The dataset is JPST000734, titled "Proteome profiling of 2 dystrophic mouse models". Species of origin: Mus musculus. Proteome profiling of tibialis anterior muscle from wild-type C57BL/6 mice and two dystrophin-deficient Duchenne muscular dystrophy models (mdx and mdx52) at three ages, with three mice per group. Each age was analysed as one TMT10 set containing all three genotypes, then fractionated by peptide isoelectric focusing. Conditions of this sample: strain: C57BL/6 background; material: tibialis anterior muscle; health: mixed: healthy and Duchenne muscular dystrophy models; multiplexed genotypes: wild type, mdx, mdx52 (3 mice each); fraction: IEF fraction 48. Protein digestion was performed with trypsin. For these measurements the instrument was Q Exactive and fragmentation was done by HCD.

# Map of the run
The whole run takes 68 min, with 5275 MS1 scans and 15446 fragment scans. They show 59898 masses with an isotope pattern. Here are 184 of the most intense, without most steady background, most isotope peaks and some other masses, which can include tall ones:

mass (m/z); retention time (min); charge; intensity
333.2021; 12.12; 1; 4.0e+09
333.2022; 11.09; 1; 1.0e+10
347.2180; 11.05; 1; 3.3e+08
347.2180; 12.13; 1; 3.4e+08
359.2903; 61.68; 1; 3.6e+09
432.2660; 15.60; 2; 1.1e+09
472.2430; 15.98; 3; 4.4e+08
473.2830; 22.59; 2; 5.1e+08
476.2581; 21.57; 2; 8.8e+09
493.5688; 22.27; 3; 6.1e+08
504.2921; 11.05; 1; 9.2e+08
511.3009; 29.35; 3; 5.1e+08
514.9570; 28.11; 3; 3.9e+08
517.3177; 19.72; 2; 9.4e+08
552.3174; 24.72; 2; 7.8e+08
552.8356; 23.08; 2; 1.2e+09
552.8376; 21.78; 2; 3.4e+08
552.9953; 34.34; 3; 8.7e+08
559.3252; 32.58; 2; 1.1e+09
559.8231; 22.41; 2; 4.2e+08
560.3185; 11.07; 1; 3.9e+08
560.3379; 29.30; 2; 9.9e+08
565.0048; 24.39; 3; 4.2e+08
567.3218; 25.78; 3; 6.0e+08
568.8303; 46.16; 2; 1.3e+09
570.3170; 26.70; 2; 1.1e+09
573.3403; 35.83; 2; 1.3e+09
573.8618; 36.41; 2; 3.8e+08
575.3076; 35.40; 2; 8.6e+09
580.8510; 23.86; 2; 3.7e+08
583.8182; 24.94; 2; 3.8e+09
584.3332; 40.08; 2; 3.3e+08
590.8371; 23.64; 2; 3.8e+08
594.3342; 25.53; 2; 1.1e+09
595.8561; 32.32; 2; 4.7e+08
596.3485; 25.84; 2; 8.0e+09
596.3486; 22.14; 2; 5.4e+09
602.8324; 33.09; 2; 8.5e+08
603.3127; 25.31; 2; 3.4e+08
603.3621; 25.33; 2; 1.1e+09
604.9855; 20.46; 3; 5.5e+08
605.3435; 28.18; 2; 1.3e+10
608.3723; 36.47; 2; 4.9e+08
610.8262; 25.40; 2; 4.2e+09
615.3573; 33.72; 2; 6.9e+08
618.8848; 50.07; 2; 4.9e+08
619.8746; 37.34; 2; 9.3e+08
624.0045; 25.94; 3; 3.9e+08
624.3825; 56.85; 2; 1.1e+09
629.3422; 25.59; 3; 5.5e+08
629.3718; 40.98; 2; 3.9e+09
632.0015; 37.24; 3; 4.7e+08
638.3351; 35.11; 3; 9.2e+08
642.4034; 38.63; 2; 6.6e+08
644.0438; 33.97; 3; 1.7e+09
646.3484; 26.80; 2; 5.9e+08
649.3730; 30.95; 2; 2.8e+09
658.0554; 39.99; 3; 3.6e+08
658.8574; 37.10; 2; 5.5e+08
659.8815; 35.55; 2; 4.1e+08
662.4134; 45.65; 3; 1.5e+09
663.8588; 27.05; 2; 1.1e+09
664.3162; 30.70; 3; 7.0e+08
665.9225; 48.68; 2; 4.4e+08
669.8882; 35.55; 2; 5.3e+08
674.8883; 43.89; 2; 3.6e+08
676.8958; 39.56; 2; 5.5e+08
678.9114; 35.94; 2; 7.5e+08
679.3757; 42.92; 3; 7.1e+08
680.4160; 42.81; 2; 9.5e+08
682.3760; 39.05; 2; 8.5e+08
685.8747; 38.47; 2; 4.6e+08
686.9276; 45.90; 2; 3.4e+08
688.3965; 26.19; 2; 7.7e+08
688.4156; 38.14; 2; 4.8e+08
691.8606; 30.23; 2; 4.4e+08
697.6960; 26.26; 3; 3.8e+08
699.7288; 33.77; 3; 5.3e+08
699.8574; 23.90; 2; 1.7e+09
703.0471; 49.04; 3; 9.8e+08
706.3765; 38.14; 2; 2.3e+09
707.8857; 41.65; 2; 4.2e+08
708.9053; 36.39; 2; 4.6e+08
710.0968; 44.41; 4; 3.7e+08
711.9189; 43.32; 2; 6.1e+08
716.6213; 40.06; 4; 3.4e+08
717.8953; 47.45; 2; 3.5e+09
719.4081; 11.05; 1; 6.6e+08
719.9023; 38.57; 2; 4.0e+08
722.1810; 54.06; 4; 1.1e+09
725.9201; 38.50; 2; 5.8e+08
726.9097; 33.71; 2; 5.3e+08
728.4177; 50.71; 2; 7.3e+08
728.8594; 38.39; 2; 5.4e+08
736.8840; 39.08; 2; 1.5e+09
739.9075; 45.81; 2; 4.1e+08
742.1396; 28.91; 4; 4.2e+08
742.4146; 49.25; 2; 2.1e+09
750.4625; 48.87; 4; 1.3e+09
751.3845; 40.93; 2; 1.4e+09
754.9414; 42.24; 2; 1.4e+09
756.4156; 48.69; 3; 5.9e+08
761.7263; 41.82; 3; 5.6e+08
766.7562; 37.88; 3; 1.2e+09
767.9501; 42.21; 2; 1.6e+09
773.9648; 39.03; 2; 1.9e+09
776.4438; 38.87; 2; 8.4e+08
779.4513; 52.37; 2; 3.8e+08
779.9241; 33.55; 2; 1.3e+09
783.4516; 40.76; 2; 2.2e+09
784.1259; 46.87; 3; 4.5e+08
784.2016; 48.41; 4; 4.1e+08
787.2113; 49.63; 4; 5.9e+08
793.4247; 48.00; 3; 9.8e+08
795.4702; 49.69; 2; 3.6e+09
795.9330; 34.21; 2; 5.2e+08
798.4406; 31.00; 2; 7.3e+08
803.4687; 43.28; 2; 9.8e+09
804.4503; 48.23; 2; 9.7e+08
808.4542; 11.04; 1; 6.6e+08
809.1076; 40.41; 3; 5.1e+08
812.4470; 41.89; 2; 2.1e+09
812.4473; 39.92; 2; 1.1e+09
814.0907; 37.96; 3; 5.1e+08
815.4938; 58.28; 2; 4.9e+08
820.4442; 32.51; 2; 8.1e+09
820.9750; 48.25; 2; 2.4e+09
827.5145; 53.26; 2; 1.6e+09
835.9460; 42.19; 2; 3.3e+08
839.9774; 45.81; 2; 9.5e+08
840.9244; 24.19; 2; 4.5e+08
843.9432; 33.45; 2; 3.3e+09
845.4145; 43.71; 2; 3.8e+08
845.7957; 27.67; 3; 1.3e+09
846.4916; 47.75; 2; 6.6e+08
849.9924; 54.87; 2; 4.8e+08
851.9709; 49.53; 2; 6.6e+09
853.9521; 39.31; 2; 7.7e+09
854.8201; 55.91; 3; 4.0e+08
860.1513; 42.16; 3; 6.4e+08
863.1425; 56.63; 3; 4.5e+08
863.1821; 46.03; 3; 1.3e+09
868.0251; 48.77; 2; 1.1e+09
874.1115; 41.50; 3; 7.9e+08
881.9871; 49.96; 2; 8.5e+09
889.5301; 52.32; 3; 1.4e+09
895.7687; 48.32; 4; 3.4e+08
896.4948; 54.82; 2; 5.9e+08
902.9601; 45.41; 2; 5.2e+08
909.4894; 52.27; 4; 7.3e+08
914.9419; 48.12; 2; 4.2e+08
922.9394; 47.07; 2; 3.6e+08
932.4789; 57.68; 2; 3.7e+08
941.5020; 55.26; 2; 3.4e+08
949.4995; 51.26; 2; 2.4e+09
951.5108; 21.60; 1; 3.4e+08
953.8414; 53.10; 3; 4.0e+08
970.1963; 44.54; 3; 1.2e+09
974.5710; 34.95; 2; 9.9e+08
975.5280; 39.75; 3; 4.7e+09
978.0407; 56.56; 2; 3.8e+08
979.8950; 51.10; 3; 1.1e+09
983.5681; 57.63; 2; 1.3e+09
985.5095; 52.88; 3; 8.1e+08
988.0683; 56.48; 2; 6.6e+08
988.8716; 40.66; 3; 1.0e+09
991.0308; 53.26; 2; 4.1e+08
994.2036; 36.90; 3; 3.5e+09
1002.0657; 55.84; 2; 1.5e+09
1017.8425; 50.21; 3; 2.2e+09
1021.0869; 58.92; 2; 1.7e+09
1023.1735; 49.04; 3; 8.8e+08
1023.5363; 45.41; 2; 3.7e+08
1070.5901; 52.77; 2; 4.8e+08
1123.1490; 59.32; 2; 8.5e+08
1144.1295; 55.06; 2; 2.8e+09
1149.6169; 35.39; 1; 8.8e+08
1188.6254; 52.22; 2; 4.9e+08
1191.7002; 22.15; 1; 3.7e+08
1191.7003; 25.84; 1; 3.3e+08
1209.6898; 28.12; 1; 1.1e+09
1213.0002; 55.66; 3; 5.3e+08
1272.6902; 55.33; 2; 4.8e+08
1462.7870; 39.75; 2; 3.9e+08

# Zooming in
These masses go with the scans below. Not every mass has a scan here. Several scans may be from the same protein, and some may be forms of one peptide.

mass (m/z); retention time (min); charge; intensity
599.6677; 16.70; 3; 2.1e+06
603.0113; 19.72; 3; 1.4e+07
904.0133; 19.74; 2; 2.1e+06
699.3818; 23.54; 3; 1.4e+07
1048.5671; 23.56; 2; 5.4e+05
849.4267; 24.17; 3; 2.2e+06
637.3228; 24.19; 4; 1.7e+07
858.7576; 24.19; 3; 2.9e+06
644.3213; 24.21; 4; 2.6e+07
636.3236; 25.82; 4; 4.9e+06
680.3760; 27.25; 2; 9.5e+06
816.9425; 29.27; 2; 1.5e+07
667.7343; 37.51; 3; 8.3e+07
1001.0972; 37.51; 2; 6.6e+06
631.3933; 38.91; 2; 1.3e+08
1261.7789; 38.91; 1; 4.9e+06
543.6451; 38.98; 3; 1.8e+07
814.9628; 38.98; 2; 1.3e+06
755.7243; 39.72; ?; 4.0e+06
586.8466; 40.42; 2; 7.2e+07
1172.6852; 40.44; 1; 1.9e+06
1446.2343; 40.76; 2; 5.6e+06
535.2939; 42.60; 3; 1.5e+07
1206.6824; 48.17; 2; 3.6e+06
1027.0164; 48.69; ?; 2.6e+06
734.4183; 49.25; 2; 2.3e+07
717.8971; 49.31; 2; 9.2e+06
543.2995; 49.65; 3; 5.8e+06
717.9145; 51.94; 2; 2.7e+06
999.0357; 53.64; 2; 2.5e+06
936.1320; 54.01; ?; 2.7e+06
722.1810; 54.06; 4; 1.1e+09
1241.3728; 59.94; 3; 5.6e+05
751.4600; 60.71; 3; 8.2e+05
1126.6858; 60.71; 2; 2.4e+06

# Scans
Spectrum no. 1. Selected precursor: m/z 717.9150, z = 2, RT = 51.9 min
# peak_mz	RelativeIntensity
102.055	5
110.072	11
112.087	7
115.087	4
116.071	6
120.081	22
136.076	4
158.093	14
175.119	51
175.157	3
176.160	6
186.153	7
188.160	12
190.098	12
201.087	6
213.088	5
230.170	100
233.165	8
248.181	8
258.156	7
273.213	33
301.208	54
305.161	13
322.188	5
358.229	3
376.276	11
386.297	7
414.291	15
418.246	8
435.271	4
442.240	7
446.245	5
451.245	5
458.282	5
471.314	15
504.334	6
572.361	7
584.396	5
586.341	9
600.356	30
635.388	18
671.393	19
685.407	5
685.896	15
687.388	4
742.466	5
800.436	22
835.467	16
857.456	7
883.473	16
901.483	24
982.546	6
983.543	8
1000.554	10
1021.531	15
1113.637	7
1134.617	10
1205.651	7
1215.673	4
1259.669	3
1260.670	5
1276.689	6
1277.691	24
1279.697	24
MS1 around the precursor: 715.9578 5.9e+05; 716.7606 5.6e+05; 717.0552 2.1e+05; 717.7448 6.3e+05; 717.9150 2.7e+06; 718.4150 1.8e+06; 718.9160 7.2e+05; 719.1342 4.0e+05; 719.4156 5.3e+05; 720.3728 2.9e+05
Candidate peptides:
1) (tmt)-ALGEAETVLFR [0.99]
Fragment ions: 102.055 -> immonium E, 112.087 -> immonium R-NH3, 120.081 -> immonium F, 158.093 -> y1-NH3, 175.119 -> y1, 201.087 -> int(EA), 230.170 -> intact tag, 273.213 -> a1, 301.208 -> b1, 305.161 -> y2-NH3, 322.188 -> y2, 386.297 -> a2, 414.291 -> b2, 418.246 -> y3-NH3, 435.271 -> y3, 471.314 -> b3, 572.361 -> a4, 600.356 -> b4, 635.388 -> y5, 671.393 -> b5, 800.436 -> b6, 835.467 -> y7, 883.473 -> b7-H2O, 901.483 -> b7, 982.546 -> b8-H2O, 983.543 -> b8-H2O M+1, 1000.554 -> b8, 1021.531 -> y9, 1113.637 -> b9, 1134.617 -> y10

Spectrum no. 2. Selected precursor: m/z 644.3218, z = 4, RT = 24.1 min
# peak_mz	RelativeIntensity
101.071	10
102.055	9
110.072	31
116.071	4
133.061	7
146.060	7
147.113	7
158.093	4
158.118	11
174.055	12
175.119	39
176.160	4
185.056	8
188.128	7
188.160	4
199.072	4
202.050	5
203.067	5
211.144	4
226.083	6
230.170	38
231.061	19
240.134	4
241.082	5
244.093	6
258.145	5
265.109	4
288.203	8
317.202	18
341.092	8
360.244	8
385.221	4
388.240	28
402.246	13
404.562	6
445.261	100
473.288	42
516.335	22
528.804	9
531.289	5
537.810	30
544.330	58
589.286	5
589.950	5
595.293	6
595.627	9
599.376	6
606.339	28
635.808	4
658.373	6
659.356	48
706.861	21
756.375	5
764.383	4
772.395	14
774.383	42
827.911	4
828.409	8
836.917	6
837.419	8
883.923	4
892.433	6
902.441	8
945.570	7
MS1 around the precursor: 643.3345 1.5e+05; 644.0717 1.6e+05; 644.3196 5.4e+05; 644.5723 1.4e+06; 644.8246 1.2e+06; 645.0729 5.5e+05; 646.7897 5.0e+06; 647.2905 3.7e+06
Candidate peptides:
1) (tmt)-SAGVDDQENW(diox)HEGK(tmt)ENIR [0.90]
Fragment ions: 101.071 -> immonium Q, 102.055 -> immonium E, 110.072 -> immonium H, 158.093 -> y1-NH3, 175.119 -> y1, 203.067 -> int(DD-CO), 230.170 -> intact tag, 231.061 -> int(DD), 244.093 -> int(DQ), 288.203 -> y2, 317.202 -> b1, 360.244 -> a2, 385.221 -> y3-NH3, 388.240 -> b2, 402.246 -> y3, 404.562 -> y8^3, 445.261 -> b3, 473.288 -> y6^2, 516.335 -> a4, 528.804 -> y7-H2O^2, 531.289 -> y4, 537.810 -> y7^2, 544.330 -> b4, 606.339 -> y8^2, 658.373 -> int(GK(tmt)EN), 659.356 -> b5, 706.861 -> y9-NH3^2, 756.375 -> b6-H2O, 772.395 -> y10^2, 774.383 -> b6, 827.911 -> y11-H2O^2, 828.409 -> y11-NH3^2, 836.917 -> y11^2, 837.419 -> y11^2 M+1, 892.433 -> y12-NH3^2, 902.441 -> b7, 945.570 -> y6

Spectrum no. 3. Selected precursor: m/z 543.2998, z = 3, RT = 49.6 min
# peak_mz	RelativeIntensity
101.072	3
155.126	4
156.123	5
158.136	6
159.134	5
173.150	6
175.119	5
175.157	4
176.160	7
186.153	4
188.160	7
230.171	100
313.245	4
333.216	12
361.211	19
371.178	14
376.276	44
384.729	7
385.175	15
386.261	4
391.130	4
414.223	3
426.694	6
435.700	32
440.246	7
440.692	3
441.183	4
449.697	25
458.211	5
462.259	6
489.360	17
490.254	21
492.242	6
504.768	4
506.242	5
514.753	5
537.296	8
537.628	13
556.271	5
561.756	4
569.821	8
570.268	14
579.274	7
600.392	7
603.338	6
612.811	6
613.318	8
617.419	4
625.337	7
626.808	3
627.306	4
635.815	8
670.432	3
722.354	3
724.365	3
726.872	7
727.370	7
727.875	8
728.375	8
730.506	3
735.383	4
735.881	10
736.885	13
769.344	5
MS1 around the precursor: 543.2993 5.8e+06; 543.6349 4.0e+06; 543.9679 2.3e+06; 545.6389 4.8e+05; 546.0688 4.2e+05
Candidate peptides:
1) (tmt)-MELQEIQLK(tmt) with a calcium ion in place of two protons (+37.947 Da) (unlocalised) [0.45]
2) (tmt)-MEIQEIQLK(tmt) with a calcium ion in place of two protons (+37.947 Da) (unlocalised) [0.45]
Fragment ions (top candidate): 101.072 -> immonium Q, 230.171 -> intact tag, 333.216 -> a1, 361.211 -> b1, 376.276 -> y1, 440.246 -> y5-H2O^2, 462.259 -> a2, 489.360 -> y2, 490.254 -> b2, 504.768 -> y6-NH3^2, 537.296 -> precursor-H2O^3, 537.628 -> precursor-NH3^3, 569.821 -> y7^2, 600.392 -> y3-NH3, 603.338 -> b3, 617.419 -> y3, 625.337 -> y8-H2O^2, 730.506 -> y4

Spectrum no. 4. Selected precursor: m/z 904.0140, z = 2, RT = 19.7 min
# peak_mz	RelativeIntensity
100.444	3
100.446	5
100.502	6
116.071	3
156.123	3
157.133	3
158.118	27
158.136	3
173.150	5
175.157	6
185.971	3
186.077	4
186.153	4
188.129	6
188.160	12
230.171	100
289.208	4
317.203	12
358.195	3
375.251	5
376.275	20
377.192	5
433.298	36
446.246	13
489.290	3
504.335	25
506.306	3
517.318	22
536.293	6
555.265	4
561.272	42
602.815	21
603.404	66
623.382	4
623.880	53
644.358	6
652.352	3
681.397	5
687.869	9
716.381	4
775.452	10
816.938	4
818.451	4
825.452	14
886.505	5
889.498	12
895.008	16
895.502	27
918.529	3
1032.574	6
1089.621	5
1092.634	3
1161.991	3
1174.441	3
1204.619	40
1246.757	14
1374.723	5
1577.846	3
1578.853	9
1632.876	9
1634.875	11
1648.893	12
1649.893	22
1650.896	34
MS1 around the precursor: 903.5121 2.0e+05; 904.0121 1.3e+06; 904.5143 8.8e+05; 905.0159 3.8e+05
Candidate peptides:
1) (tmt)-SEDK(tmt)NGDVAGK(tmt) [0.99]
Fragment ions: 230.171 -> intact tag, 289.208 -> a1, 317.203 -> b1, 376.275 -> y1, 433.298 -> y2, 446.246 -> b2, 504.335 -> y3, 536.293 -> b6-H2O^2, 561.272 -> b3, 602.815 -> b7^2, 603.404 -> y4, 623.880 -> y8^2, 644.358 -> int(DK(tmt)NG), 652.352 -> b8^2, 681.397 -> y9^2, 687.869 -> b9^2, 716.381 -> b10^2, 775.452 -> y6, 889.498 -> y7, 895.008 -> precursor-H2O^2, 895.502 -> precursor-NH3^2, 918.529 -> b4, 1032.574 -> b5, 1204.619 -> b7, 1246.757 -> y8, 1374.723 -> b9

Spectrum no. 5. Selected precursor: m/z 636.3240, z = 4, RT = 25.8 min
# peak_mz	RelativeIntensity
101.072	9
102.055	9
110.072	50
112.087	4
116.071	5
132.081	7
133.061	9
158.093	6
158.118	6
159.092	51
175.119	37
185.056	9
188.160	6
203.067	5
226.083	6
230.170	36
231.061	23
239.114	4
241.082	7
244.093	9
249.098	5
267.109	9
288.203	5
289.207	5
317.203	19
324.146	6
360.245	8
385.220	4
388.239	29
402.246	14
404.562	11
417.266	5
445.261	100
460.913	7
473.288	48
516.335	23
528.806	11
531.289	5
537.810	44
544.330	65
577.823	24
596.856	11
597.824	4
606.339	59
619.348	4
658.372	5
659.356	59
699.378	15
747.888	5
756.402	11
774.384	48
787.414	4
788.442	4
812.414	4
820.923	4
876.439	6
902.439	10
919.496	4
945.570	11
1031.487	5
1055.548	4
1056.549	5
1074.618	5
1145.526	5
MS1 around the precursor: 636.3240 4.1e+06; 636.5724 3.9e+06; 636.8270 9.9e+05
Against scan 2, the neutral mass is about 31.99 Da lighter. Recurring here: scan 2's y2, y3, y4, y6, y6^2, y7^2, y8^2 and y8^3. Moved by the same mass, divided by the ion's charge: scan 2's y10^2 to 756.402, y11^2 to 820.923.
Candidate peptides:
1) (tmt)-SAGVDDQENWHEGK(tmt)ENIR [0.99]
Fragment ions: 101.072 -> immonium Q, 102.055 -> immonium E, 110.072 -> immonium H, 112.087 -> immonium R-NH3, 158.093 -> y1-NH3, 159.092 -> immonium W, 175.119 -> y1, 203.067 -> int(DD-CO), 230.170 -> intact tag, 231.061 -> int(DD), 239.114 -> int(HE-CO), 244.093 -> int(DQ), 249.098 -> int(HE-H2O), 267.109 -> int(HE), 288.203 -> y2, 289.207 -> a1, 317.203 -> b1, 324.146 -> int(WH), 360.245 -> a2, 385.220 -> y3-NH3, 388.239 -> b2, 402.246 -> y3, 404.562 -> y8^3, 417.266 -> a3, 445.261 -> b3, 473.288 -> y6^2, 516.335 -> a4, 528.806 -> y7-H2O^2, 531.289 -> y4, 537.810 -> y7^2, 544.330 -> b4, 597.824 -> y8-NH3^2, 606.339 -> y8^2, 658.372 -> int(GK(tmt)EN), 659.356 -> b5, 699.378 -> y9^2, 747.888 -> y10-NH3^2, 756.402 -> y10^2, 774.384 -> b6, 812.414 -> y11-NH3^2, 820.923 -> y11^2, 876.439 -> y12-NH3^2, 902.439 -> b7, 945.570 -> y6, 1031.487 -> b8, 1074.618 -> y7, 1145.526 -> b9

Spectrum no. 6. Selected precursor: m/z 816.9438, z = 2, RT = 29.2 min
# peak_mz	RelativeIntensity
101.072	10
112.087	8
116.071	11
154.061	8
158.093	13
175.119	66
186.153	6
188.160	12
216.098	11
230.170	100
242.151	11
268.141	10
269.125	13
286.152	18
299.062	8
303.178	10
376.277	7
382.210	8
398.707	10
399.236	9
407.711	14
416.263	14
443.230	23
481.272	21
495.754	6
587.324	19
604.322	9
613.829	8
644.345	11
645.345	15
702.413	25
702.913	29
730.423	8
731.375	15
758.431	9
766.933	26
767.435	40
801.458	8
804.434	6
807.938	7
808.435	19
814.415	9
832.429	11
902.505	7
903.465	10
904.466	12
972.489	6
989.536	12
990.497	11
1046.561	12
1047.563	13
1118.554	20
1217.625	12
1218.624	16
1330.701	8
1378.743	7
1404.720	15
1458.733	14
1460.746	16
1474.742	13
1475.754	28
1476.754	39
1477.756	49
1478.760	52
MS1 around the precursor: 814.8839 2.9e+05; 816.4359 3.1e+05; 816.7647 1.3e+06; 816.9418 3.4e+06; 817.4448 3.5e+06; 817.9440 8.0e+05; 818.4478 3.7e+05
Candidate peptides:
1) (tmt)-EK(succ)GSTASQVLQR [0.90]
Fragment ions: 101.072 -> immonium Q, 112.087 -> immonium R-NH3, 158.093 -> y1-NH3, 175.119 -> y1, 230.170 -> intact tag, 286.152 -> y2-NH3, 303.178 -> y2, 399.236 -> y3-NH3, 416.263 -> y3, 443.230 -> b6-H2O^2, 495.754 -> b7^2, 587.324 -> b2, 644.345 -> b3, 730.423 -> y6, 731.375 -> b4, 801.458 -> y7, 804.434 -> a5, 807.938 -> precursor-H2O^2, 808.435 -> precursor-NH3^2, 814.415 -> b5-H2O, 832.429 -> b5, 902.505 -> y8, 903.465 -> b6, 972.489 -> b7-H2O, 989.536 -> y9, 990.497 -> b7, 1046.561 -> y10, 1047.563 -> y10 M+1, 1118.554 -> b8, 1217.625 -> b9, 1218.624 -> b9 M+1, 1330.701 -> b10

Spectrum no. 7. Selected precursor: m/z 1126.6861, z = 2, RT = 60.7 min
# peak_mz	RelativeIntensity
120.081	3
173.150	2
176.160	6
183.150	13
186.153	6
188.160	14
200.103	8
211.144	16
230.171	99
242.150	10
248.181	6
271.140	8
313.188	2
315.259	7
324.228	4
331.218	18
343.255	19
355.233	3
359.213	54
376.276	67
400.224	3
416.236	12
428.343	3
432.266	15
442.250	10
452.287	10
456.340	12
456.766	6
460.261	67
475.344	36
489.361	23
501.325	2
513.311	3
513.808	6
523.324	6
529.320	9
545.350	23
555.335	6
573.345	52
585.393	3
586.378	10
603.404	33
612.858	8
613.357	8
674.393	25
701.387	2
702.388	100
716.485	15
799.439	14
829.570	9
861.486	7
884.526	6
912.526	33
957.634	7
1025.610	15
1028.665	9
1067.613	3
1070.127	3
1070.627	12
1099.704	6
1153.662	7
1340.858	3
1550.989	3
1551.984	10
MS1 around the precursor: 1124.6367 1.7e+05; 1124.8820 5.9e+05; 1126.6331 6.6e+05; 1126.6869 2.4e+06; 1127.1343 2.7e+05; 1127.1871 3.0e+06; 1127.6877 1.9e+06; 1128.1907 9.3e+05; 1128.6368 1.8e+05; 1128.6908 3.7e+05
Candidate peptides:
1) (tmt)-ETLEPLIQAAQLLQVK(tmt) [0.99]
Fragment ions: 183.150 -> int(PL-CO), 200.103 -> int(QA), 211.144 -> int(PL), 230.171 -> intact tag, 242.150 -> int(IQ), 271.140 -> int(QAA), 313.188 -> int(IQA), 324.228 -> int(PLI), 331.218 -> a1, 355.233 -> int(LIQ), 359.213 -> b1, 376.276 -> y1, 432.266 -> a2, 442.250 -> b2-H2O, 452.287 -> int(PLIQ), 460.261 -> b2, 475.344 -> y2, 523.324 -> int(PLIQA), 545.350 -> a3, 555.335 -> b3-H2O, 573.345 -> b3, 585.393 -> y3-H2O, 586.378 -> y3-NH3, 603.404 -> y3, 674.393 -> a4, 702.388 -> b4, 716.485 -> y4, 799.439 -> b5, 829.570 -> y5, 884.526 -> a6, 912.526 -> b6, 957.634 -> y6, 1025.610 -> b7, 1028.665 -> y7, 1099.704 -> y8, 1153.662 -> b8, 1340.858 -> y10, 1550.989 -> y12

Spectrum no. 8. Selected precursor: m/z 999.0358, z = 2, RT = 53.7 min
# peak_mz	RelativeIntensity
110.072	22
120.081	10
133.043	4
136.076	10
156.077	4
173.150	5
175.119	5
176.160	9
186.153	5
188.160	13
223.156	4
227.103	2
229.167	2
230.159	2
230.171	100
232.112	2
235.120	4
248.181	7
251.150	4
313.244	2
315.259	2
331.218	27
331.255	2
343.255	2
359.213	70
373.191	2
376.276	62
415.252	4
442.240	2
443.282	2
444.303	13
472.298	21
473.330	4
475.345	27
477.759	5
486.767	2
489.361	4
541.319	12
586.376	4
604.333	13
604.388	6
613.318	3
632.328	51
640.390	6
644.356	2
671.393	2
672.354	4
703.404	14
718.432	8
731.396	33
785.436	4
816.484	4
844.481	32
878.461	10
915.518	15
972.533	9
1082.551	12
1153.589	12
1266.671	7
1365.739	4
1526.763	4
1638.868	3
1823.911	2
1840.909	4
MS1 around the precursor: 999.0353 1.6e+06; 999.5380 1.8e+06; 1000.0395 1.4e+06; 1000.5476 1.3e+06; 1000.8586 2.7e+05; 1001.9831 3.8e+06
Candidate peptides:
1) (tmt)-EIC(cam)VLAGFC(cam)NEVK(tmt) [0.99]
Fragment ions: 120.081 -> immonium F, 133.043 -> immonium C(cam), 230.171 -> intact tag, 331.218 -> a1, 359.213 -> b1, 373.191 -> int(IC(cam)V), 376.276 -> y1, 444.303 -> a2, 472.298 -> b2, 475.345 -> y2, 586.376 -> y3-H2O, 604.333 -> a3, 604.388 -> y3, 632.328 -> b3, 703.404 -> a4, 718.432 -> y4, 731.396 -> b4, 816.484 -> a5, 844.481 -> b5, 878.461 -> y5, 915.518 -> b6, 972.533 -> b7, 1082.551 -> y7, 1153.589 -> y8, 1266.671 -> y9, 1365.739 -> y10, 1638.868 -> y12

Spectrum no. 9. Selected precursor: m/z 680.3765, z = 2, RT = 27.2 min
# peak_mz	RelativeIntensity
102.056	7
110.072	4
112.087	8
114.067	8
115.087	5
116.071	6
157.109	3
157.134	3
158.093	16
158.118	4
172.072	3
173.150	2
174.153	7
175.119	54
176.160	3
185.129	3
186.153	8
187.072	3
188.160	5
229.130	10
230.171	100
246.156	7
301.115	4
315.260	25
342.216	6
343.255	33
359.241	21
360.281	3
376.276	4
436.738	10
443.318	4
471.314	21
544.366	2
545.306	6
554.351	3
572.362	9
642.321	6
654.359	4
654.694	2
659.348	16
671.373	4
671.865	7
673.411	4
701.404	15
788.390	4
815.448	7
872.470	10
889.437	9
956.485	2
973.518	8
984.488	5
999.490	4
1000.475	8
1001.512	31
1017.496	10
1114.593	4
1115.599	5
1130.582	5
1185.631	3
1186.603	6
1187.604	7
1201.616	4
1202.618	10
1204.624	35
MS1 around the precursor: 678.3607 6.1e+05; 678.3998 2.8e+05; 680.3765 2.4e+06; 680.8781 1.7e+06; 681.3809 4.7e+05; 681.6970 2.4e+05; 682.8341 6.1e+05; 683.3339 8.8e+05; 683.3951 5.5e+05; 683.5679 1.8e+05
Candidate peptides:
1) (tmt)-LQTENGELAR [0.99]
Fragment ions: 102.056 -> immonium E, 112.087 -> immonium R-NH3, 157.109 -> y1-H2O, 157.134 -> int(LA-CO), 158.093 -> y1-NH3, 172.072 -> int(NG), 175.119 -> y1, 185.129 -> int(LA), 187.072 -> int(GE), 229.130 -> y2-NH3, 230.171 -> intact tag, 246.156 -> y2, 301.115 -> int(ENG), 315.260 -> a1, 342.216 -> y3-NH3, 343.255 -> b1, 359.241 -> y3, 443.318 -> a2, 471.314 -> b2, 544.366 -> a3, 545.306 -> y5, 554.351 -> b3-H2O, 572.362 -> b3, 642.321 -> y6-NH3, 659.348 -> y6, 671.373 -> precursor-H2O^2, 671.865 -> precursor-NH3^2, 673.411 -> a4, 701.404 -> b4, 788.390 -> y7, 815.448 -> b5, 872.470 -> b6, 889.437 -> y8, 973.518 -> a7, 984.488 -> b7-NH3, 999.490 -> y9-H2O, 1000.475 -> y9-NH3, 1001.512 -> b7, 1017.496 -> y9, 1114.593 -> b8, 1115.599 -> b8 M+1, 1185.631 -> b9

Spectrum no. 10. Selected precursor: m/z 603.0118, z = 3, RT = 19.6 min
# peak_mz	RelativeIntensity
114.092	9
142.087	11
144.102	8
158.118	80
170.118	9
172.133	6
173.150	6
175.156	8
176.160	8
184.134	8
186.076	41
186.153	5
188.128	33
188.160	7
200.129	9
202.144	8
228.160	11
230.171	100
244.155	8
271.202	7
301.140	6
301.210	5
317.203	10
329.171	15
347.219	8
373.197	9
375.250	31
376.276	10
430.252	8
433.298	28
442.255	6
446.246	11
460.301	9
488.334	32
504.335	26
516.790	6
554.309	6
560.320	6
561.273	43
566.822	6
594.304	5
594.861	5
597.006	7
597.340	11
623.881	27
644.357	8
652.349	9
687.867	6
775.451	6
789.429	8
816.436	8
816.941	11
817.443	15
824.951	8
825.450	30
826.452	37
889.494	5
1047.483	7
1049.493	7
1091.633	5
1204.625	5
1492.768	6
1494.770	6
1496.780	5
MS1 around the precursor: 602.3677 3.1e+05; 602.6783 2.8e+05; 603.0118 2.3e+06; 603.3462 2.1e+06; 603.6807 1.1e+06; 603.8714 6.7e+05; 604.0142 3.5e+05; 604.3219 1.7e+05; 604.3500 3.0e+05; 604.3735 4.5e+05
Same neutral mass as scan 4, at another charge and at about the same time. Recurring here: scan 4's b8^2, b9^2, y1, y2, y3, y6, y7 and y8^2.
Candidate peptides:
1) (tmt)-SEDK(tmt)NGDVAGK(tmt) [0.99]
Fragment ions: 230.171 -> intact tag, 244.155 -> y3-NH3^2, 317.203 -> b1, 376.276 -> y1, 433.298 -> y2, 446.246 -> b2, 504.335 -> y3, 516.790 -> b5^2, 561.273 -> b3, 594.304 -> b7-NH3^2, 597.006 -> precursor-H2O^3, 597.340 -> precursor-NH3^3, 623.881 -> y8^2, 644.357 -> int(DK(tmt)NG), 652.349 -> b8^2, 687.867 -> b9^2, 775.451 -> y6, 889.494 -> y7, 1204.625 -> b7

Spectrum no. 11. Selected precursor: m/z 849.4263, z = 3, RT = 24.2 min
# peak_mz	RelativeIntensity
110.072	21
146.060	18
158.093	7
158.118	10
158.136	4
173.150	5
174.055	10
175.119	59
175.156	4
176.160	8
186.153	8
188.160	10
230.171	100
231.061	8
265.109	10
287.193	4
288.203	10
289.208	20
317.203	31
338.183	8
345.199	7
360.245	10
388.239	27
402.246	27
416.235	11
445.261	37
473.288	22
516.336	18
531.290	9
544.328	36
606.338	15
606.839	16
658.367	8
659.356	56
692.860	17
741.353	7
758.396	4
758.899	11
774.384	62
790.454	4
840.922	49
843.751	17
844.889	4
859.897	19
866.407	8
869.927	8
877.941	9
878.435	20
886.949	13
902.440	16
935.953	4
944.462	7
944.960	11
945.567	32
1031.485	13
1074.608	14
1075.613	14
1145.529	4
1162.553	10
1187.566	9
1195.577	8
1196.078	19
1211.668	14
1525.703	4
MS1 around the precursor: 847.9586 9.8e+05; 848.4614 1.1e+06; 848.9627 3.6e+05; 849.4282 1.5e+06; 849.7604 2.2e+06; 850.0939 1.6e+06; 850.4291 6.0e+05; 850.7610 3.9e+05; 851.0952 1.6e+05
Relative to scan 5, the neutral mass is about 3.99 Da heavier. The peaks in common include that scan's y1, y2, y3, y4, y6, y6^2, y7 and y8^2. Shifted by that mass, divided by the ion's charge: that scan's y10^2 to 758.396.
Candidate peptides:
1) (tmt)-SAGVDDQENW(kyn)HEGK(tmt)ENIR [0.90]
Fragment ions: 110.072 -> immonium H, 158.093 -> y1-NH3, 175.119 -> y1, 230.171 -> intact tag, 231.061 -> int(DD), 288.203 -> y2, 289.208 -> a1, 317.203 -> b1, 360.245 -> a2, 388.239 -> b2, 402.246 -> y3, 445.261 -> b3, 473.288 -> y6^2, 516.336 -> a4, 531.290 -> y4, 544.328 -> b4, 606.338 -> y8^2, 606.839 -> y8^2 M+1, 659.356 -> b5, 692.860 -> y9-NH3^2, 758.396 -> y10^2, 774.384 -> b6, 843.751 -> precursor-NH3^3, 877.941 -> y12-H2O^2, 878.435 -> y12-NH3^2, 886.949 -> y12^2, 902.440 -> b7, 935.953 -> y13-NH3^2, 944.462 -> y13^2, 944.960 -> y13^2 M+1, 945.567 -> y6, 1031.485 -> b8, 1074.608 -> y7, 1075.613 -> y7 M+1, 1145.529 -> b9, 1211.668 -> y8

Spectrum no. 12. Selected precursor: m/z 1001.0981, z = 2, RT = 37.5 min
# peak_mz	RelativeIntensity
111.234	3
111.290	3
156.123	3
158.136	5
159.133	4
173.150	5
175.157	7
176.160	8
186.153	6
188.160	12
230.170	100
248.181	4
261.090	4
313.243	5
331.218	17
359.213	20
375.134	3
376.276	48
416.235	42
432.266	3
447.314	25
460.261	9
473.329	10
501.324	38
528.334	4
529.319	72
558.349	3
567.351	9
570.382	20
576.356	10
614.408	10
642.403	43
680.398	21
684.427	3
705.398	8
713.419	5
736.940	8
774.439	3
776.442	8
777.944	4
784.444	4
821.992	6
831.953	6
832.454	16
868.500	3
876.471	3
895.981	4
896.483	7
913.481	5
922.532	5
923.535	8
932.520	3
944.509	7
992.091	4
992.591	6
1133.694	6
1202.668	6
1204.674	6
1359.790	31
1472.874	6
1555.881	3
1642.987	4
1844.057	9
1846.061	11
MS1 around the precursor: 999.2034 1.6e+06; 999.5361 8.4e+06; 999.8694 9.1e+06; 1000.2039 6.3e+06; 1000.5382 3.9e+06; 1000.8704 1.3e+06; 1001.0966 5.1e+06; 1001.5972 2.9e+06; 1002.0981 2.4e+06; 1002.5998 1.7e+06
Candidate peptides:
1) (tmt)-EGILPEK(tmt)AEEAK(tmt) [0.99]
Fragment ions: 230.170 -> intact tag, 331.218 -> a1, 359.213 -> b1, 376.276 -> y1, 416.235 -> b2, 447.314 -> y2, 501.324 -> a3, 529.319 -> b3, 558.349 -> y3-H2O, 567.351 -> y6^2, 576.356 -> y3, 614.408 -> a4, 642.403 -> b4, 680.398 -> y8^2, 705.398 -> y4, 713.419 -> b9^2, 736.940 -> y9^2, 776.442 -> y5, 777.944 -> b10^2, 784.444 -> int(PEK(tmt)AE), 821.992 -> y11^2, 868.500 -> b6, 913.481 -> int(PEK(tmt)AEE), 992.091 -> precursor-H2O^2, 992.591 -> precursor-NH3^2, 1133.694 -> y6, 1359.790 -> y8, 1472.874 -> y9, 1642.987 -> y11

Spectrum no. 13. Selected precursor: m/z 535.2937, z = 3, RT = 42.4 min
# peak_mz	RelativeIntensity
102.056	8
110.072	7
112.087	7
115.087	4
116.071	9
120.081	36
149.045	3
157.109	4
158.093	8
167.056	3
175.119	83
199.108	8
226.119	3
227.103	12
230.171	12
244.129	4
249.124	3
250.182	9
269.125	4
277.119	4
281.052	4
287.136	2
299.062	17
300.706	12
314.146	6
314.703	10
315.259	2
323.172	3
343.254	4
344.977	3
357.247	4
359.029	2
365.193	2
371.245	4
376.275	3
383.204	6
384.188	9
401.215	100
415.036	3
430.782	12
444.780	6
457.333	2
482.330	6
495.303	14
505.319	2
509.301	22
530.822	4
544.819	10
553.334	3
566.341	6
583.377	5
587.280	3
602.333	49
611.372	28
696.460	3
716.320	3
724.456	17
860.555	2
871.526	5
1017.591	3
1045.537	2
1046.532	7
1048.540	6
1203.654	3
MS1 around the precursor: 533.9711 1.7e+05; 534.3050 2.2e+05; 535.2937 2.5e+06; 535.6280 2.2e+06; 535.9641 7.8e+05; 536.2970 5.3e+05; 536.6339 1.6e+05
Candidate peptides:
1) (tmt)-LRELFEADPER [0.99]
Fragment ions: 102.056 -> immonium E, 112.087 -> immonium R-NH3, 120.081 -> immonium F, 157.109 -> y1-H2O, 158.093 -> y1-NH3, 175.119 -> y1, 199.108 -> int(PE-CO), 227.103 -> int(PE), 230.171 -> intact tag, 249.124 -> int(FE-CO), 250.182 -> b2^2, 277.119 -> int(FE), 287.136 -> y2-NH3, 314.703 -> b3^2, 315.259 -> a1, 343.254 -> b1, 371.245 -> b4^2, 383.204 -> y3-H2O, 384.188 -> y3-NH3, 401.215 -> y3, 444.780 -> b5^2, 482.330 -> b2-NH3, 509.301 -> b6^2, 544.819 -> b7^2, 587.280 -> y5, 602.333 -> b8^2, 611.372 -> b3-NH3, 716.320 -> y6, 724.456 -> b4-NH3, 871.526 -> b5-NH3, 1017.591 -> b6, 1203.654 -> b8

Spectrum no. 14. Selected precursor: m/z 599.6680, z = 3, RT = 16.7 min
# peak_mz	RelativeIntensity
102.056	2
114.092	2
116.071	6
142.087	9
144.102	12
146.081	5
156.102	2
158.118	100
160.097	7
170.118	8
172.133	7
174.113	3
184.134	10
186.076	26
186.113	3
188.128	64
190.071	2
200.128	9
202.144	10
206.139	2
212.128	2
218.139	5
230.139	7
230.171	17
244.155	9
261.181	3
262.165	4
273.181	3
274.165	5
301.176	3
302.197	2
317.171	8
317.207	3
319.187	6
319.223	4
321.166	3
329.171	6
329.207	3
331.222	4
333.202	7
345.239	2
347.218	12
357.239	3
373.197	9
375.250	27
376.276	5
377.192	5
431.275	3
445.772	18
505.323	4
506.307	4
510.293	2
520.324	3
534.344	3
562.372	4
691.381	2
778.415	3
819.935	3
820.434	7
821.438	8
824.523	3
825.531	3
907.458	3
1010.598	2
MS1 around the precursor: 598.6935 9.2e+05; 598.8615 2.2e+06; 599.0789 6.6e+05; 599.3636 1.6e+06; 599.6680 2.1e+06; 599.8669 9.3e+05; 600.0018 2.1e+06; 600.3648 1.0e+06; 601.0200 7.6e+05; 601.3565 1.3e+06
Candidate peptides:
1) (tmt)-TK(tmt)SDESGEEK(tmt) [0.90]
Fragment ions: 102.056 -> immonium E, 230.171 -> intact tag, 244.155 -> y2-H2O^2, 331.222 -> b1, 376.276 -> y1, 445.772 -> b4^2, 505.323 -> y2, 510.293 -> b5^2, 691.381 -> y4, 778.415 -> y5, 907.458 -> y6

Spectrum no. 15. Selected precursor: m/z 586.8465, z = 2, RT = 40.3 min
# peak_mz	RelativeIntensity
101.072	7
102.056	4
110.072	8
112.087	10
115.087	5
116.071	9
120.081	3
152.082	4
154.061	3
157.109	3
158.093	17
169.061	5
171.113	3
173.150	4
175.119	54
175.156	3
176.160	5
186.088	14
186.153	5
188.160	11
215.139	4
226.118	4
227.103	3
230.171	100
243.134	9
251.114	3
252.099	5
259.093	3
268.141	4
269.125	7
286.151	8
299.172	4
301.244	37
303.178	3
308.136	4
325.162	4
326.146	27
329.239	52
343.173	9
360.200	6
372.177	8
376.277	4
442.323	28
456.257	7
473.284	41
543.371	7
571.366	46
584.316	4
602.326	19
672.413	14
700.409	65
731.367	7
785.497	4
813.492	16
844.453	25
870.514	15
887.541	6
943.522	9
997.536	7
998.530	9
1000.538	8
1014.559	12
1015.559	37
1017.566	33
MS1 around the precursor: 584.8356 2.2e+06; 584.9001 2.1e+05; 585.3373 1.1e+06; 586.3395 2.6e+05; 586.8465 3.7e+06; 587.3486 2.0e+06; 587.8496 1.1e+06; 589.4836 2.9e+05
Candidate peptides:
1) (tmt)-VLEELGQR [0.99]
Fragment ions: 101.072 -> immonium Q, 102.056 -> immonium E, 112.087 -> immonium R-NH3, 157.109 -> y1-H2O, 158.093 -> y1-NH3, 171.113 -> int(LG), 175.119 -> y1, 186.088 -> int(GQ), 215.139 -> int(LE-CO), 230.171 -> intact tag, 243.134 -> int(LE), 259.093 -> int(EE), 286.151 -> y2-NH3, 299.172 -> int(LGQ), 301.244 -> a1, 303.178 -> y2, 329.239 -> b1, 343.173 -> y3-NH3, 360.200 -> y3, 372.177 -> int(LEE), 442.323 -> b2, 456.257 -> y4-NH3, 473.284 -> y4, 543.371 -> a3, 571.366 -> b3, 584.316 -> y5-H2O, 602.326 -> y5, 672.413 -> a4, 700.409 -> b4, 731.367 -> y6, 785.497 -> a5, 813.492 -> b5, 844.453 -> y7, 870.514 -> b6

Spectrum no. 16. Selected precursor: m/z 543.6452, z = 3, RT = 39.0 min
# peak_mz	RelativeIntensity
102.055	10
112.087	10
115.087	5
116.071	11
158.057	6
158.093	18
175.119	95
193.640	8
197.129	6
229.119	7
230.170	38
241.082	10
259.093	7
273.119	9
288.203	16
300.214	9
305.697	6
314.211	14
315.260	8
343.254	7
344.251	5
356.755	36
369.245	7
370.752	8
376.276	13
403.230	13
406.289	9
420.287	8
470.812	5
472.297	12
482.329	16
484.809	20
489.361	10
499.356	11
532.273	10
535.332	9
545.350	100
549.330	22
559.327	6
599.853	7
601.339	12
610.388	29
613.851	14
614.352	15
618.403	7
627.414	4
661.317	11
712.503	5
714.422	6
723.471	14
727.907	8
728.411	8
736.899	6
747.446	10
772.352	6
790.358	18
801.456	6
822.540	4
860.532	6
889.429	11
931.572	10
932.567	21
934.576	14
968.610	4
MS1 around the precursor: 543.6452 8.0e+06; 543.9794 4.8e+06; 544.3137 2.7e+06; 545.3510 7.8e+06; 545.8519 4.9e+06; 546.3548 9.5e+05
Candidate peptides:
1) (tmt)-RIQLVEEELDR [0.99]
Fragment ions: 102.055 -> immonium E, 112.087 -> immonium R-NH3, 158.093 -> y1-NH3, 175.119 -> y1, 193.640 -> b1^2, 229.119 -> int(VE), 230.170 -> intact tag, 241.082 -> int(EE-H2O), 259.093 -> int(EE), 273.119 -> y2-NH3, 305.697 -> b3-NH3^2, 314.211 -> b3^2, 370.752 -> b4^2, 403.230 -> y3, 420.287 -> b5^2, 482.329 -> b2-NH3, 484.809 -> b6^2, 499.356 -> b2, 532.273 -> y4, 549.330 -> b7^2, 610.388 -> b3-NH3, 613.851 -> b8^2, 614.352 -> b8^2 M+1, 627.414 -> b3, 661.317 -> y5, 723.471 -> b4-NH3, 727.907 -> b10^2, 728.411 -> b10^2 M+1, 772.352 -> y6-H2O, 790.358 -> y6, 822.540 -> b5-NH3, 889.429 -> y7, 968.610 -> b6

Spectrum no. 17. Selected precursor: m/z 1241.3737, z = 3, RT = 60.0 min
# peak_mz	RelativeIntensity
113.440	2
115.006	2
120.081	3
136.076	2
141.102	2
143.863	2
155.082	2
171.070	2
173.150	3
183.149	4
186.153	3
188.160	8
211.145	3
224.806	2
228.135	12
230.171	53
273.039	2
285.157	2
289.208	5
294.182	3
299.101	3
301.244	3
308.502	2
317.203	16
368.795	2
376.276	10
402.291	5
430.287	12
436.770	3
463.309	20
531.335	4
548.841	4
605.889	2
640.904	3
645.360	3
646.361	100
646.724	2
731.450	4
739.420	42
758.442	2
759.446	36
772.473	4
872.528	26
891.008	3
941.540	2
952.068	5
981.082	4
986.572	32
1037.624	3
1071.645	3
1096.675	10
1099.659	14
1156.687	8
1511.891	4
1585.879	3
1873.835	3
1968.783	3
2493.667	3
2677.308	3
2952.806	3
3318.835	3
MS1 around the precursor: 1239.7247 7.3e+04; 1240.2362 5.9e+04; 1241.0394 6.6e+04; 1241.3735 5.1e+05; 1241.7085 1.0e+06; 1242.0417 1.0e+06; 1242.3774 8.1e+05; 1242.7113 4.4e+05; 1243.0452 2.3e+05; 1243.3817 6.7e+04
Candidate peptides:
1) (tmt)-SITDIINIGIGGSDLGPLM(ox)VTEALK(tmt)P(ox)YSK(tmt) [0.65]
2) (tmt)-SITDIINIGIGGSDLGP(ox)LMVTEALK(tmt)P(ox)YSK(tmt) [0.10]
Fragment ions (top candidate): 136.076 -> immonium Y, 155.082 -> int(GP), 183.149 -> int(PL-CO), 211.145 -> int(PL), 228.135 -> int(IN), 230.171 -> intact tag, 285.157 -> int(NIG), 289.208 -> a1, 317.203 -> b1, 376.276 -> y1, 402.291 -> a2, 430.287 -> b2, 463.309 -> y2, 531.335 -> b3, 548.841 -> y5^2, 640.904 -> y7^2, 646.361 -> b4, 731.450 -> a5, 739.420 -> y4, 759.446 -> b5, 872.528 -> b6, 986.572 -> b7, 1096.675 -> y5, 1099.659 -> b8, 1156.687 -> b9, 1585.879 -> b14

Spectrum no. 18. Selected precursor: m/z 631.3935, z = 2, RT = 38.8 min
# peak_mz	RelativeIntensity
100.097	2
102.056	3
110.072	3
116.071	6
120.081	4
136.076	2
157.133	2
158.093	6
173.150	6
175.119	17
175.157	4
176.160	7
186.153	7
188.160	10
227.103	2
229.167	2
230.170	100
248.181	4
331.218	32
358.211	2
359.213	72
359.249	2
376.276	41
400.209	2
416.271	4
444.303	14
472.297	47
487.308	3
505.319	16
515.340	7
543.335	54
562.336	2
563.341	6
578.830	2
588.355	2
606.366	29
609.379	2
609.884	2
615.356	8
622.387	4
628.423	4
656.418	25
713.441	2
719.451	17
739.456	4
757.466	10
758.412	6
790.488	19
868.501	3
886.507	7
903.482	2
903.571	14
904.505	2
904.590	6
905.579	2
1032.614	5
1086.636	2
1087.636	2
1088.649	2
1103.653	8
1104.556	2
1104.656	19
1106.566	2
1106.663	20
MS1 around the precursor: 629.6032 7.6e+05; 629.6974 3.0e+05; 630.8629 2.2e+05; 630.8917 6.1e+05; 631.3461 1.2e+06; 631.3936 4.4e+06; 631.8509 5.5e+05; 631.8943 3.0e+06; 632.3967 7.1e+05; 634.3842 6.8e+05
Candidate peptides:
1) (tmt)-ELALTEK(tmt) [0.99]
Fragment ions: 102.056 -> immonium E, 230.170 -> intact tag, 331.218 -> a1, 359.213 -> b1, 359.249 -> y1-NH3, 376.276 -> y1, 444.303 -> a2, 472.297 -> b2, 487.308 -> y2-H2O, 505.319 -> y2, 515.340 -> a3, 543.335 -> b3, 588.355 -> y3-H2O, 606.366 -> y3, 622.387 -> precursor-H2O^2, 628.423 -> a4, 656.418 -> b4, 719.451 -> y4, 739.456 -> b5-H2O, 757.466 -> b5, 790.488 -> y5, 868.501 -> b6-H2O, 886.507 -> b6, 903.571 -> y6

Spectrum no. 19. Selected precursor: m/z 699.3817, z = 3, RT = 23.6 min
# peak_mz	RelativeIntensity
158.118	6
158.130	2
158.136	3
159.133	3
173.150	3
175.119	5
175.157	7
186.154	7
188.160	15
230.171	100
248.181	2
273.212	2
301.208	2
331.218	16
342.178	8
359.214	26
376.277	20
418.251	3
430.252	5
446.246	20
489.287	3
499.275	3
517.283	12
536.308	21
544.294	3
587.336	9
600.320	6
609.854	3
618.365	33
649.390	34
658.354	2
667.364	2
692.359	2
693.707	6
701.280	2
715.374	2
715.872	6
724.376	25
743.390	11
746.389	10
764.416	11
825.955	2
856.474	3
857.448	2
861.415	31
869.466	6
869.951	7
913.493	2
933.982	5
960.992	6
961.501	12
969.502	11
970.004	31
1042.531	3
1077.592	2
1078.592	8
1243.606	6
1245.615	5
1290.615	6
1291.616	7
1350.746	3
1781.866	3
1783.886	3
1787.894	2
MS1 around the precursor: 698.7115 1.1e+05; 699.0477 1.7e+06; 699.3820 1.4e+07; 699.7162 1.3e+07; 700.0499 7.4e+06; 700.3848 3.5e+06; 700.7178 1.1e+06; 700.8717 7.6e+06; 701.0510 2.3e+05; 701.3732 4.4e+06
Candidate peptides:
1) (tmt)-ESATQDNK(tmt)DIC(cam)K(tmt) [0.99]
Fragment ions: 230.171 -> intact tag, 331.218 -> a1, 359.214 -> b1, 376.277 -> y1, 418.251 -> a2, 446.246 -> b2, 489.287 -> a3, 499.275 -> b3-H2O, 517.283 -> b3, 536.308 -> y2, 587.336 -> int(DNK(tmt)), 600.320 -> b4-H2O, 609.854 -> y6-NH3^2, 618.365 -> y6^2, 649.390 -> y3, 658.354 -> b8-NH3^2, 667.364 -> y7-NH3^2, 693.707 -> precursor-NH3^3, 715.374 -> b9-H2O^2, 724.376 -> b9^2, 746.389 -> b5, 764.416 -> y4, 825.955 -> y10^2, 861.415 -> b6, 869.466 -> y11^2, 1350.746 -> y7

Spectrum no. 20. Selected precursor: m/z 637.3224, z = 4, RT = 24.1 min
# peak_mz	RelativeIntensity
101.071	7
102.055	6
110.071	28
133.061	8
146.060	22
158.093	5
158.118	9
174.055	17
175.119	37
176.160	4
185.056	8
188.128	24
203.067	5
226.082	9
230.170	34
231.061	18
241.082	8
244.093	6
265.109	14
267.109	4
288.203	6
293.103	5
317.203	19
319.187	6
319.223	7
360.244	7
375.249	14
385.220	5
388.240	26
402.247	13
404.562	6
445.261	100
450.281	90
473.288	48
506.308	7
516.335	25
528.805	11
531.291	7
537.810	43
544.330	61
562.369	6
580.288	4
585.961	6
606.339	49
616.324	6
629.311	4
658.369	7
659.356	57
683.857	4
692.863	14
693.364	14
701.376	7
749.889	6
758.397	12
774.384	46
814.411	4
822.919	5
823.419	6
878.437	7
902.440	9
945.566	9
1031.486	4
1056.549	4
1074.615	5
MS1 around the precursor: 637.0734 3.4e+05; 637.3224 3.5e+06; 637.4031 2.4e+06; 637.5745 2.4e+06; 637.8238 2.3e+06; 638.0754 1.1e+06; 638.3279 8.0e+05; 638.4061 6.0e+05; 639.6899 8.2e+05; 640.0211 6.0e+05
Same neutral mass as scan 11, at another charge and at about the same time. Recurring here: scan 11's y2, y3, y4, y6, y6^2, y7, y8^2 and y10^2.
Candidate peptides:
1) (tmt)-SAGVDDQENW(kyn)HEGK(tmt)ENIR [0.90]
Fragment ions: 101.071 -> immonium Q, 102.055 -> immonium E, 110.071 -> immonium H, 158.093 -> y1-NH3, 175.119 -> y1, 203.067 -> int(DD-CO), 230.170 -> intact tag, 231.061 -> int(DD), 244.093 -> int(DQ), 267.109 -> int(HE), 288.203 -> y2, 317.203 -> b1, 360.244 -> a2, 385.220 -> y3-NH3, 388.240 -> b2, 402.247 -> y3, 404.562 -> y8^3, 445.261 -> b3, 473.288 -> y6^2, 516.335 -> a4, 528.805 -> y7-H2O^2, 531.291 -> y4, 537.810 -> y7^2, 544.330 -> b4, 606.339 -> y8^2, 658.369 -> int(GK(tmt)EN), 659.356 -> b5, 692.863 -> y9-NH3^2, 693.364 -> y9-NH3^2 M+1, 701.376 -> y9^2, 749.889 -> y10-NH3^2, 758.397 -> y10^2, 774.384 -> b6, 814.411 -> y11-NH3^2, 822.919 -> y11^2, 823.419 -> y11^2 M+1, 878.437 -> y12-NH3^2, 902.440 -> b7, 945.566 -> y6, 1031.486 -> b8, 1074.615 -> y7

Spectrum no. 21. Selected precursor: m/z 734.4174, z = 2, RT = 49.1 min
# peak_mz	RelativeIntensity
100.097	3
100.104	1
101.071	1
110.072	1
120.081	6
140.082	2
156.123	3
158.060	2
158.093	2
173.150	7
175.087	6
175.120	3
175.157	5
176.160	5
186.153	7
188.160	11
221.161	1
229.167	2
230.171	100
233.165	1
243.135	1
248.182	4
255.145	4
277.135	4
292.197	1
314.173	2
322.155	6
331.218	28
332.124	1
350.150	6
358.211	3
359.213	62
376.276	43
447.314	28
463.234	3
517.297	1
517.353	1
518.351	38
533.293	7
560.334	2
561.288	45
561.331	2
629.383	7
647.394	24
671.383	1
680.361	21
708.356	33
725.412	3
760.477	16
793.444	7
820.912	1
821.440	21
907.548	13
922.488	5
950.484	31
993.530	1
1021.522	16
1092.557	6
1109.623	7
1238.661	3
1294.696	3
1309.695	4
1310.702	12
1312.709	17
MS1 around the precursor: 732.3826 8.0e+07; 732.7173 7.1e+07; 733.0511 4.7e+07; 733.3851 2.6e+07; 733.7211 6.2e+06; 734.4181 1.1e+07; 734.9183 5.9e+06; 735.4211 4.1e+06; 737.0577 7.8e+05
Candidate peptides:
1) (tmt)-EW(ox)FLEAAK(tmt) [0.90]
Fragment ions: 120.081 -> immonium F, 230.171 -> intact tag, 243.135 -> int(LE), 314.173 -> int(LEA), 322.155 -> int(W(ox)F-CO), 331.218 -> a1, 350.150 -> int(W(ox)F), 359.213 -> b1, 376.276 -> y1, 447.314 -> y2, 463.234 -> int(W(ox)FL), 518.351 -> y3, 533.293 -> a2, 561.288 -> b2, 629.383 -> y4-H2O, 647.394 -> y4, 680.361 -> a3, 708.356 -> b3, 725.412 -> precursor-H2O^2, 760.477 -> y5, 793.444 -> a4, 821.440 -> b4, 907.548 -> y6, 922.488 -> a5, 950.484 -> b5, 993.530 -> a6, 1021.522 -> b6, 1092.557 -> b7, 1109.623 -> y7

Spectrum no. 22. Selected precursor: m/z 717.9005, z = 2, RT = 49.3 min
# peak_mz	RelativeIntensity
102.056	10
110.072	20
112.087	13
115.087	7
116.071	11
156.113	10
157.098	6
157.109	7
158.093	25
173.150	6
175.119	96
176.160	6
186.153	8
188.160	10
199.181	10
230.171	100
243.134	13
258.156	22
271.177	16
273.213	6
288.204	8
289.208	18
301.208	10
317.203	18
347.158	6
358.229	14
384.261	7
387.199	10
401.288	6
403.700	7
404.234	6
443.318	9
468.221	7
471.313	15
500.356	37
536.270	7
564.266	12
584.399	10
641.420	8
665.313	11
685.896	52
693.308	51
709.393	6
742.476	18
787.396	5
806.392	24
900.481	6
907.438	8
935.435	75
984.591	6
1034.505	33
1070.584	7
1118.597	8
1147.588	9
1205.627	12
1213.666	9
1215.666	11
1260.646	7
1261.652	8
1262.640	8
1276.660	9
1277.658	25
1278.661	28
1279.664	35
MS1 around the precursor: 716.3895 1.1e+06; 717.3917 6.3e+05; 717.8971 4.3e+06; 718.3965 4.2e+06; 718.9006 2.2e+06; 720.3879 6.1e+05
Candidate peptides:
1) (tmt)-SSC(cam)ELEVLLR [0.90]
Fragment ions: 102.056 -> immonium E, 112.087 -> immonium R-NH3, 157.109 -> y1-H2O, 158.093 -> y1-NH3, 175.119 -> y1, 230.171 -> intact tag, 243.134 -> int(EL), 271.177 -> y2-NH3, 288.204 -> y2, 289.208 -> a1, 317.203 -> b1, 384.261 -> y3-NH3, 401.288 -> y3, 404.234 -> b2, 500.356 -> y4, 536.270 -> a3, 564.266 -> b3, 665.313 -> a4, 693.308 -> b4, 742.476 -> y6, 806.392 -> b5, 907.438 -> a6, 935.435 -> b6, 1034.505 -> b7, 1118.597 -> y9, 1147.588 -> b8

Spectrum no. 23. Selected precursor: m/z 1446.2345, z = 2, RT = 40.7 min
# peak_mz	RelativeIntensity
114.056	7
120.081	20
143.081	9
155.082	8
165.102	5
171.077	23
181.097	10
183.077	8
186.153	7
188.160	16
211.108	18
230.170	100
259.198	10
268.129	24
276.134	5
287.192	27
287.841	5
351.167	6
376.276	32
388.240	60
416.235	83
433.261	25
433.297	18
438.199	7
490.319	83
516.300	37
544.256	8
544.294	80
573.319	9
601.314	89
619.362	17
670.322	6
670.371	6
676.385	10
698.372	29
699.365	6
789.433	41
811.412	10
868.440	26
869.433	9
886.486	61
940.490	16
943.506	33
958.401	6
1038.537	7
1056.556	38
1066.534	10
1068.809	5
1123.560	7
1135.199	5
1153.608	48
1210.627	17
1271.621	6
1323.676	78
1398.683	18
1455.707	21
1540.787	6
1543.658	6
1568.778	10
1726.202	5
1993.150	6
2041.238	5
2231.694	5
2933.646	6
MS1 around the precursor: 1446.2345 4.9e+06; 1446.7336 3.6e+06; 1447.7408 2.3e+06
Candidate peptides:
1) (tmt)-GEQGPP(ox)GPTGFQGLP(ox)GPP(ox)GPP(ox)GEGGK(tmt) [0.75]
Fragment ions: 120.081 -> immonium F, 143.081 -> int(P(ox)G-CO), 155.082 -> int(GP), 171.077 -> int(P(ox)G), 211.108 -> int(PP(ox)), 230.170 -> intact tag, 259.198 -> a1, 268.129 -> int(GPP(ox)), 276.134 -> int(FQ), 287.192 -> b1, 376.276 -> y1, 388.240 -> a2, 416.235 -> b2, 433.297 -> y2, 438.199 -> int(P(ox)GPP(ox)G), 490.319 -> y3, 516.300 -> a3, 544.294 -> b3, 573.319 -> a4, 601.314 -> b4, 619.362 -> y4, 670.371 -> a5, 676.385 -> y5, 698.372 -> b5, 789.433 -> y6, 811.412 -> b6, 868.440 -> b7, 886.486 -> y7, 943.506 -> y8, 1038.537 -> y9-H2O, 1056.556 -> y9, 1066.534 -> b9, 1123.560 -> b10, 1153.608 -> y10, 1210.627 -> y11, 1323.676 -> y12, 1398.683 -> b12, 1455.707 -> b13

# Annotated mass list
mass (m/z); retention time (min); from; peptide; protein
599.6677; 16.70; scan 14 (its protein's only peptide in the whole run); (tmt)-TK(tmt)SDESGEEK(tmt); Larp1 (rests on one peptide)
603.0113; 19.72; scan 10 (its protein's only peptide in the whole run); (tmt)-SEDK(tmt)NGDVAGK(tmt); Fbxo40 (rests on one peptide)
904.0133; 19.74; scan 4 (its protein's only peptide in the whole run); (tmt)-SEDK(tmt)NGDVAGK(tmt); Fbxo40 (rests on one peptide)
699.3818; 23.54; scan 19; (tmt)-ESATQDNK(tmt)DIC(cam)K(tmt); Ranbp2
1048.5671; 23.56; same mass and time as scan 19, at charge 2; (tmt)-ESATQDNK(tmt)DIC(cam)K(tmt); Ranbp2
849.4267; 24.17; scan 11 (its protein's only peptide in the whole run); (tmt)-SAGVDDQENW(kyn)HEGK(tmt)ENIR; Lap3 (rests on one peptide)
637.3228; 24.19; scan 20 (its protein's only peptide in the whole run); (tmt)-SAGVDDQENW(kyn)HEGK(tmt)ENIR; Lap3 (rests on one peptide)
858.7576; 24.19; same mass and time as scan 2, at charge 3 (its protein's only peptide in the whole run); (tmt)-SAGVDDQENW(diox)HEGK(tmt)ENIR; Lap3 (rests on one peptide)
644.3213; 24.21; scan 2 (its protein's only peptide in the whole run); (tmt)-SAGVDDQENW(diox)HEGK(tmt)ENIR; Lap3 (rests on one peptide)
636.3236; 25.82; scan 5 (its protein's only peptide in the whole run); (tmt)-SAGVDDQENWHEGK(tmt)ENIR; Lap3 (rests on one peptide)
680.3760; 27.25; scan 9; (tmt)-LQTENGELAR; Myh6
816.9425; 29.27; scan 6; (tmt)-EK(succ)GSTASQVLQR; Slc25a3
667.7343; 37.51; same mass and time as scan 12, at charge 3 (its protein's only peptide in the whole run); (tmt)-EGILPEK(tmt)AEEAK(tmt); Ensa (rests on one peptide)
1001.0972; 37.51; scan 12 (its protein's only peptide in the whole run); (tmt)-EGILPEK(tmt)AEEAK(tmt); Ensa (rests on one peptide)
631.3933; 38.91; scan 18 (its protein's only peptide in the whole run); (tmt)-ELALTEK(tmt); Padi2 (rests on one peptide)
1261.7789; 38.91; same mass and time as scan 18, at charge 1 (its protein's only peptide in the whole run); (tmt)-ELALTEK(tmt); Padi2 (rests on one peptide)
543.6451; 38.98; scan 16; (tmt)-RIQLVEEELDR; Tpm1 (or a close relative)
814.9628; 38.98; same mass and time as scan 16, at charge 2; (tmt)-RIQLVEEELDR; Tpm1 (or a close relative)
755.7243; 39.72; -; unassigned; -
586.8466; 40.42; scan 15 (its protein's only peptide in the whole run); (tmt)-VLEELGQR; Hsph1 (rests on one peptide)
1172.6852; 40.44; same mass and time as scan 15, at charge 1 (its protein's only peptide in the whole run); (tmt)-VLEELGQR; Hsph1 (rests on one peptide)
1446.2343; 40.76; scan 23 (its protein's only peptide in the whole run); (tmt)-GEQGPP(ox)GPTGFQGLP(ox)GPP(ox)GPP(ox)GEGGK(tmt) (uncertain); Col5a2, if the peptide is right (rests on one peptide)
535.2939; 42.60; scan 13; (tmt)-LRELFEADPER; Gpi
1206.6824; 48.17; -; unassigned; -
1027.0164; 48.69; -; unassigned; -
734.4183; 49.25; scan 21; (tmt)-EW(ox)FLEAAK(tmt); Gpi
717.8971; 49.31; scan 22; (tmt)-SSC(cam)ELEVLLR; Triobp
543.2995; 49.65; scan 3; (tmt)-MELQEIQLK(tmt) + a calcium ion in place of two protons (+37.947 Da) (site open) (I or L uncertain); Tpm1 (or a close relative)
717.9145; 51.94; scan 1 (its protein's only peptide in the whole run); (tmt)-ALGEAETVLFR; Ankzf1 (rests on one peptide)
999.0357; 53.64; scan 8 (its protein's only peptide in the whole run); (tmt)-EIC(cam)VLAGFC(cam)NEVK(tmt); Psap (rests on one peptide)
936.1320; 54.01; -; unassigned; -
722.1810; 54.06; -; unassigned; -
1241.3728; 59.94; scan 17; (tmt)-SITDIINIGIGGSDLGPLM(ox)VTEALK(tmt)P(ox)YSK(tmt) (uncertain); Gpi, if the peptide is right
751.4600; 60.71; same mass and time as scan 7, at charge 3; (tmt)-ETLEPLIQAAQLLQVK(tmt); Myo5a
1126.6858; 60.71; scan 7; (tmt)-ETLEPLIQAAQLLQVK(tmt); Myo5a

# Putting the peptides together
- Scans 3 and 16: 2 peptides of Tropomyosin alpha-1 chain (Tpm1, P58771). These scans cover residues 91-101 and 141-149 of its 284 residues. Each could also come from a close relative.
- Scans 13 and 21: 2 peptides of Glucose-6-phosphate isomerase (Gpi, P06745). These scans cover residues 26-36 and 227-234 of its 558 residues. Scan 17 may belong here too.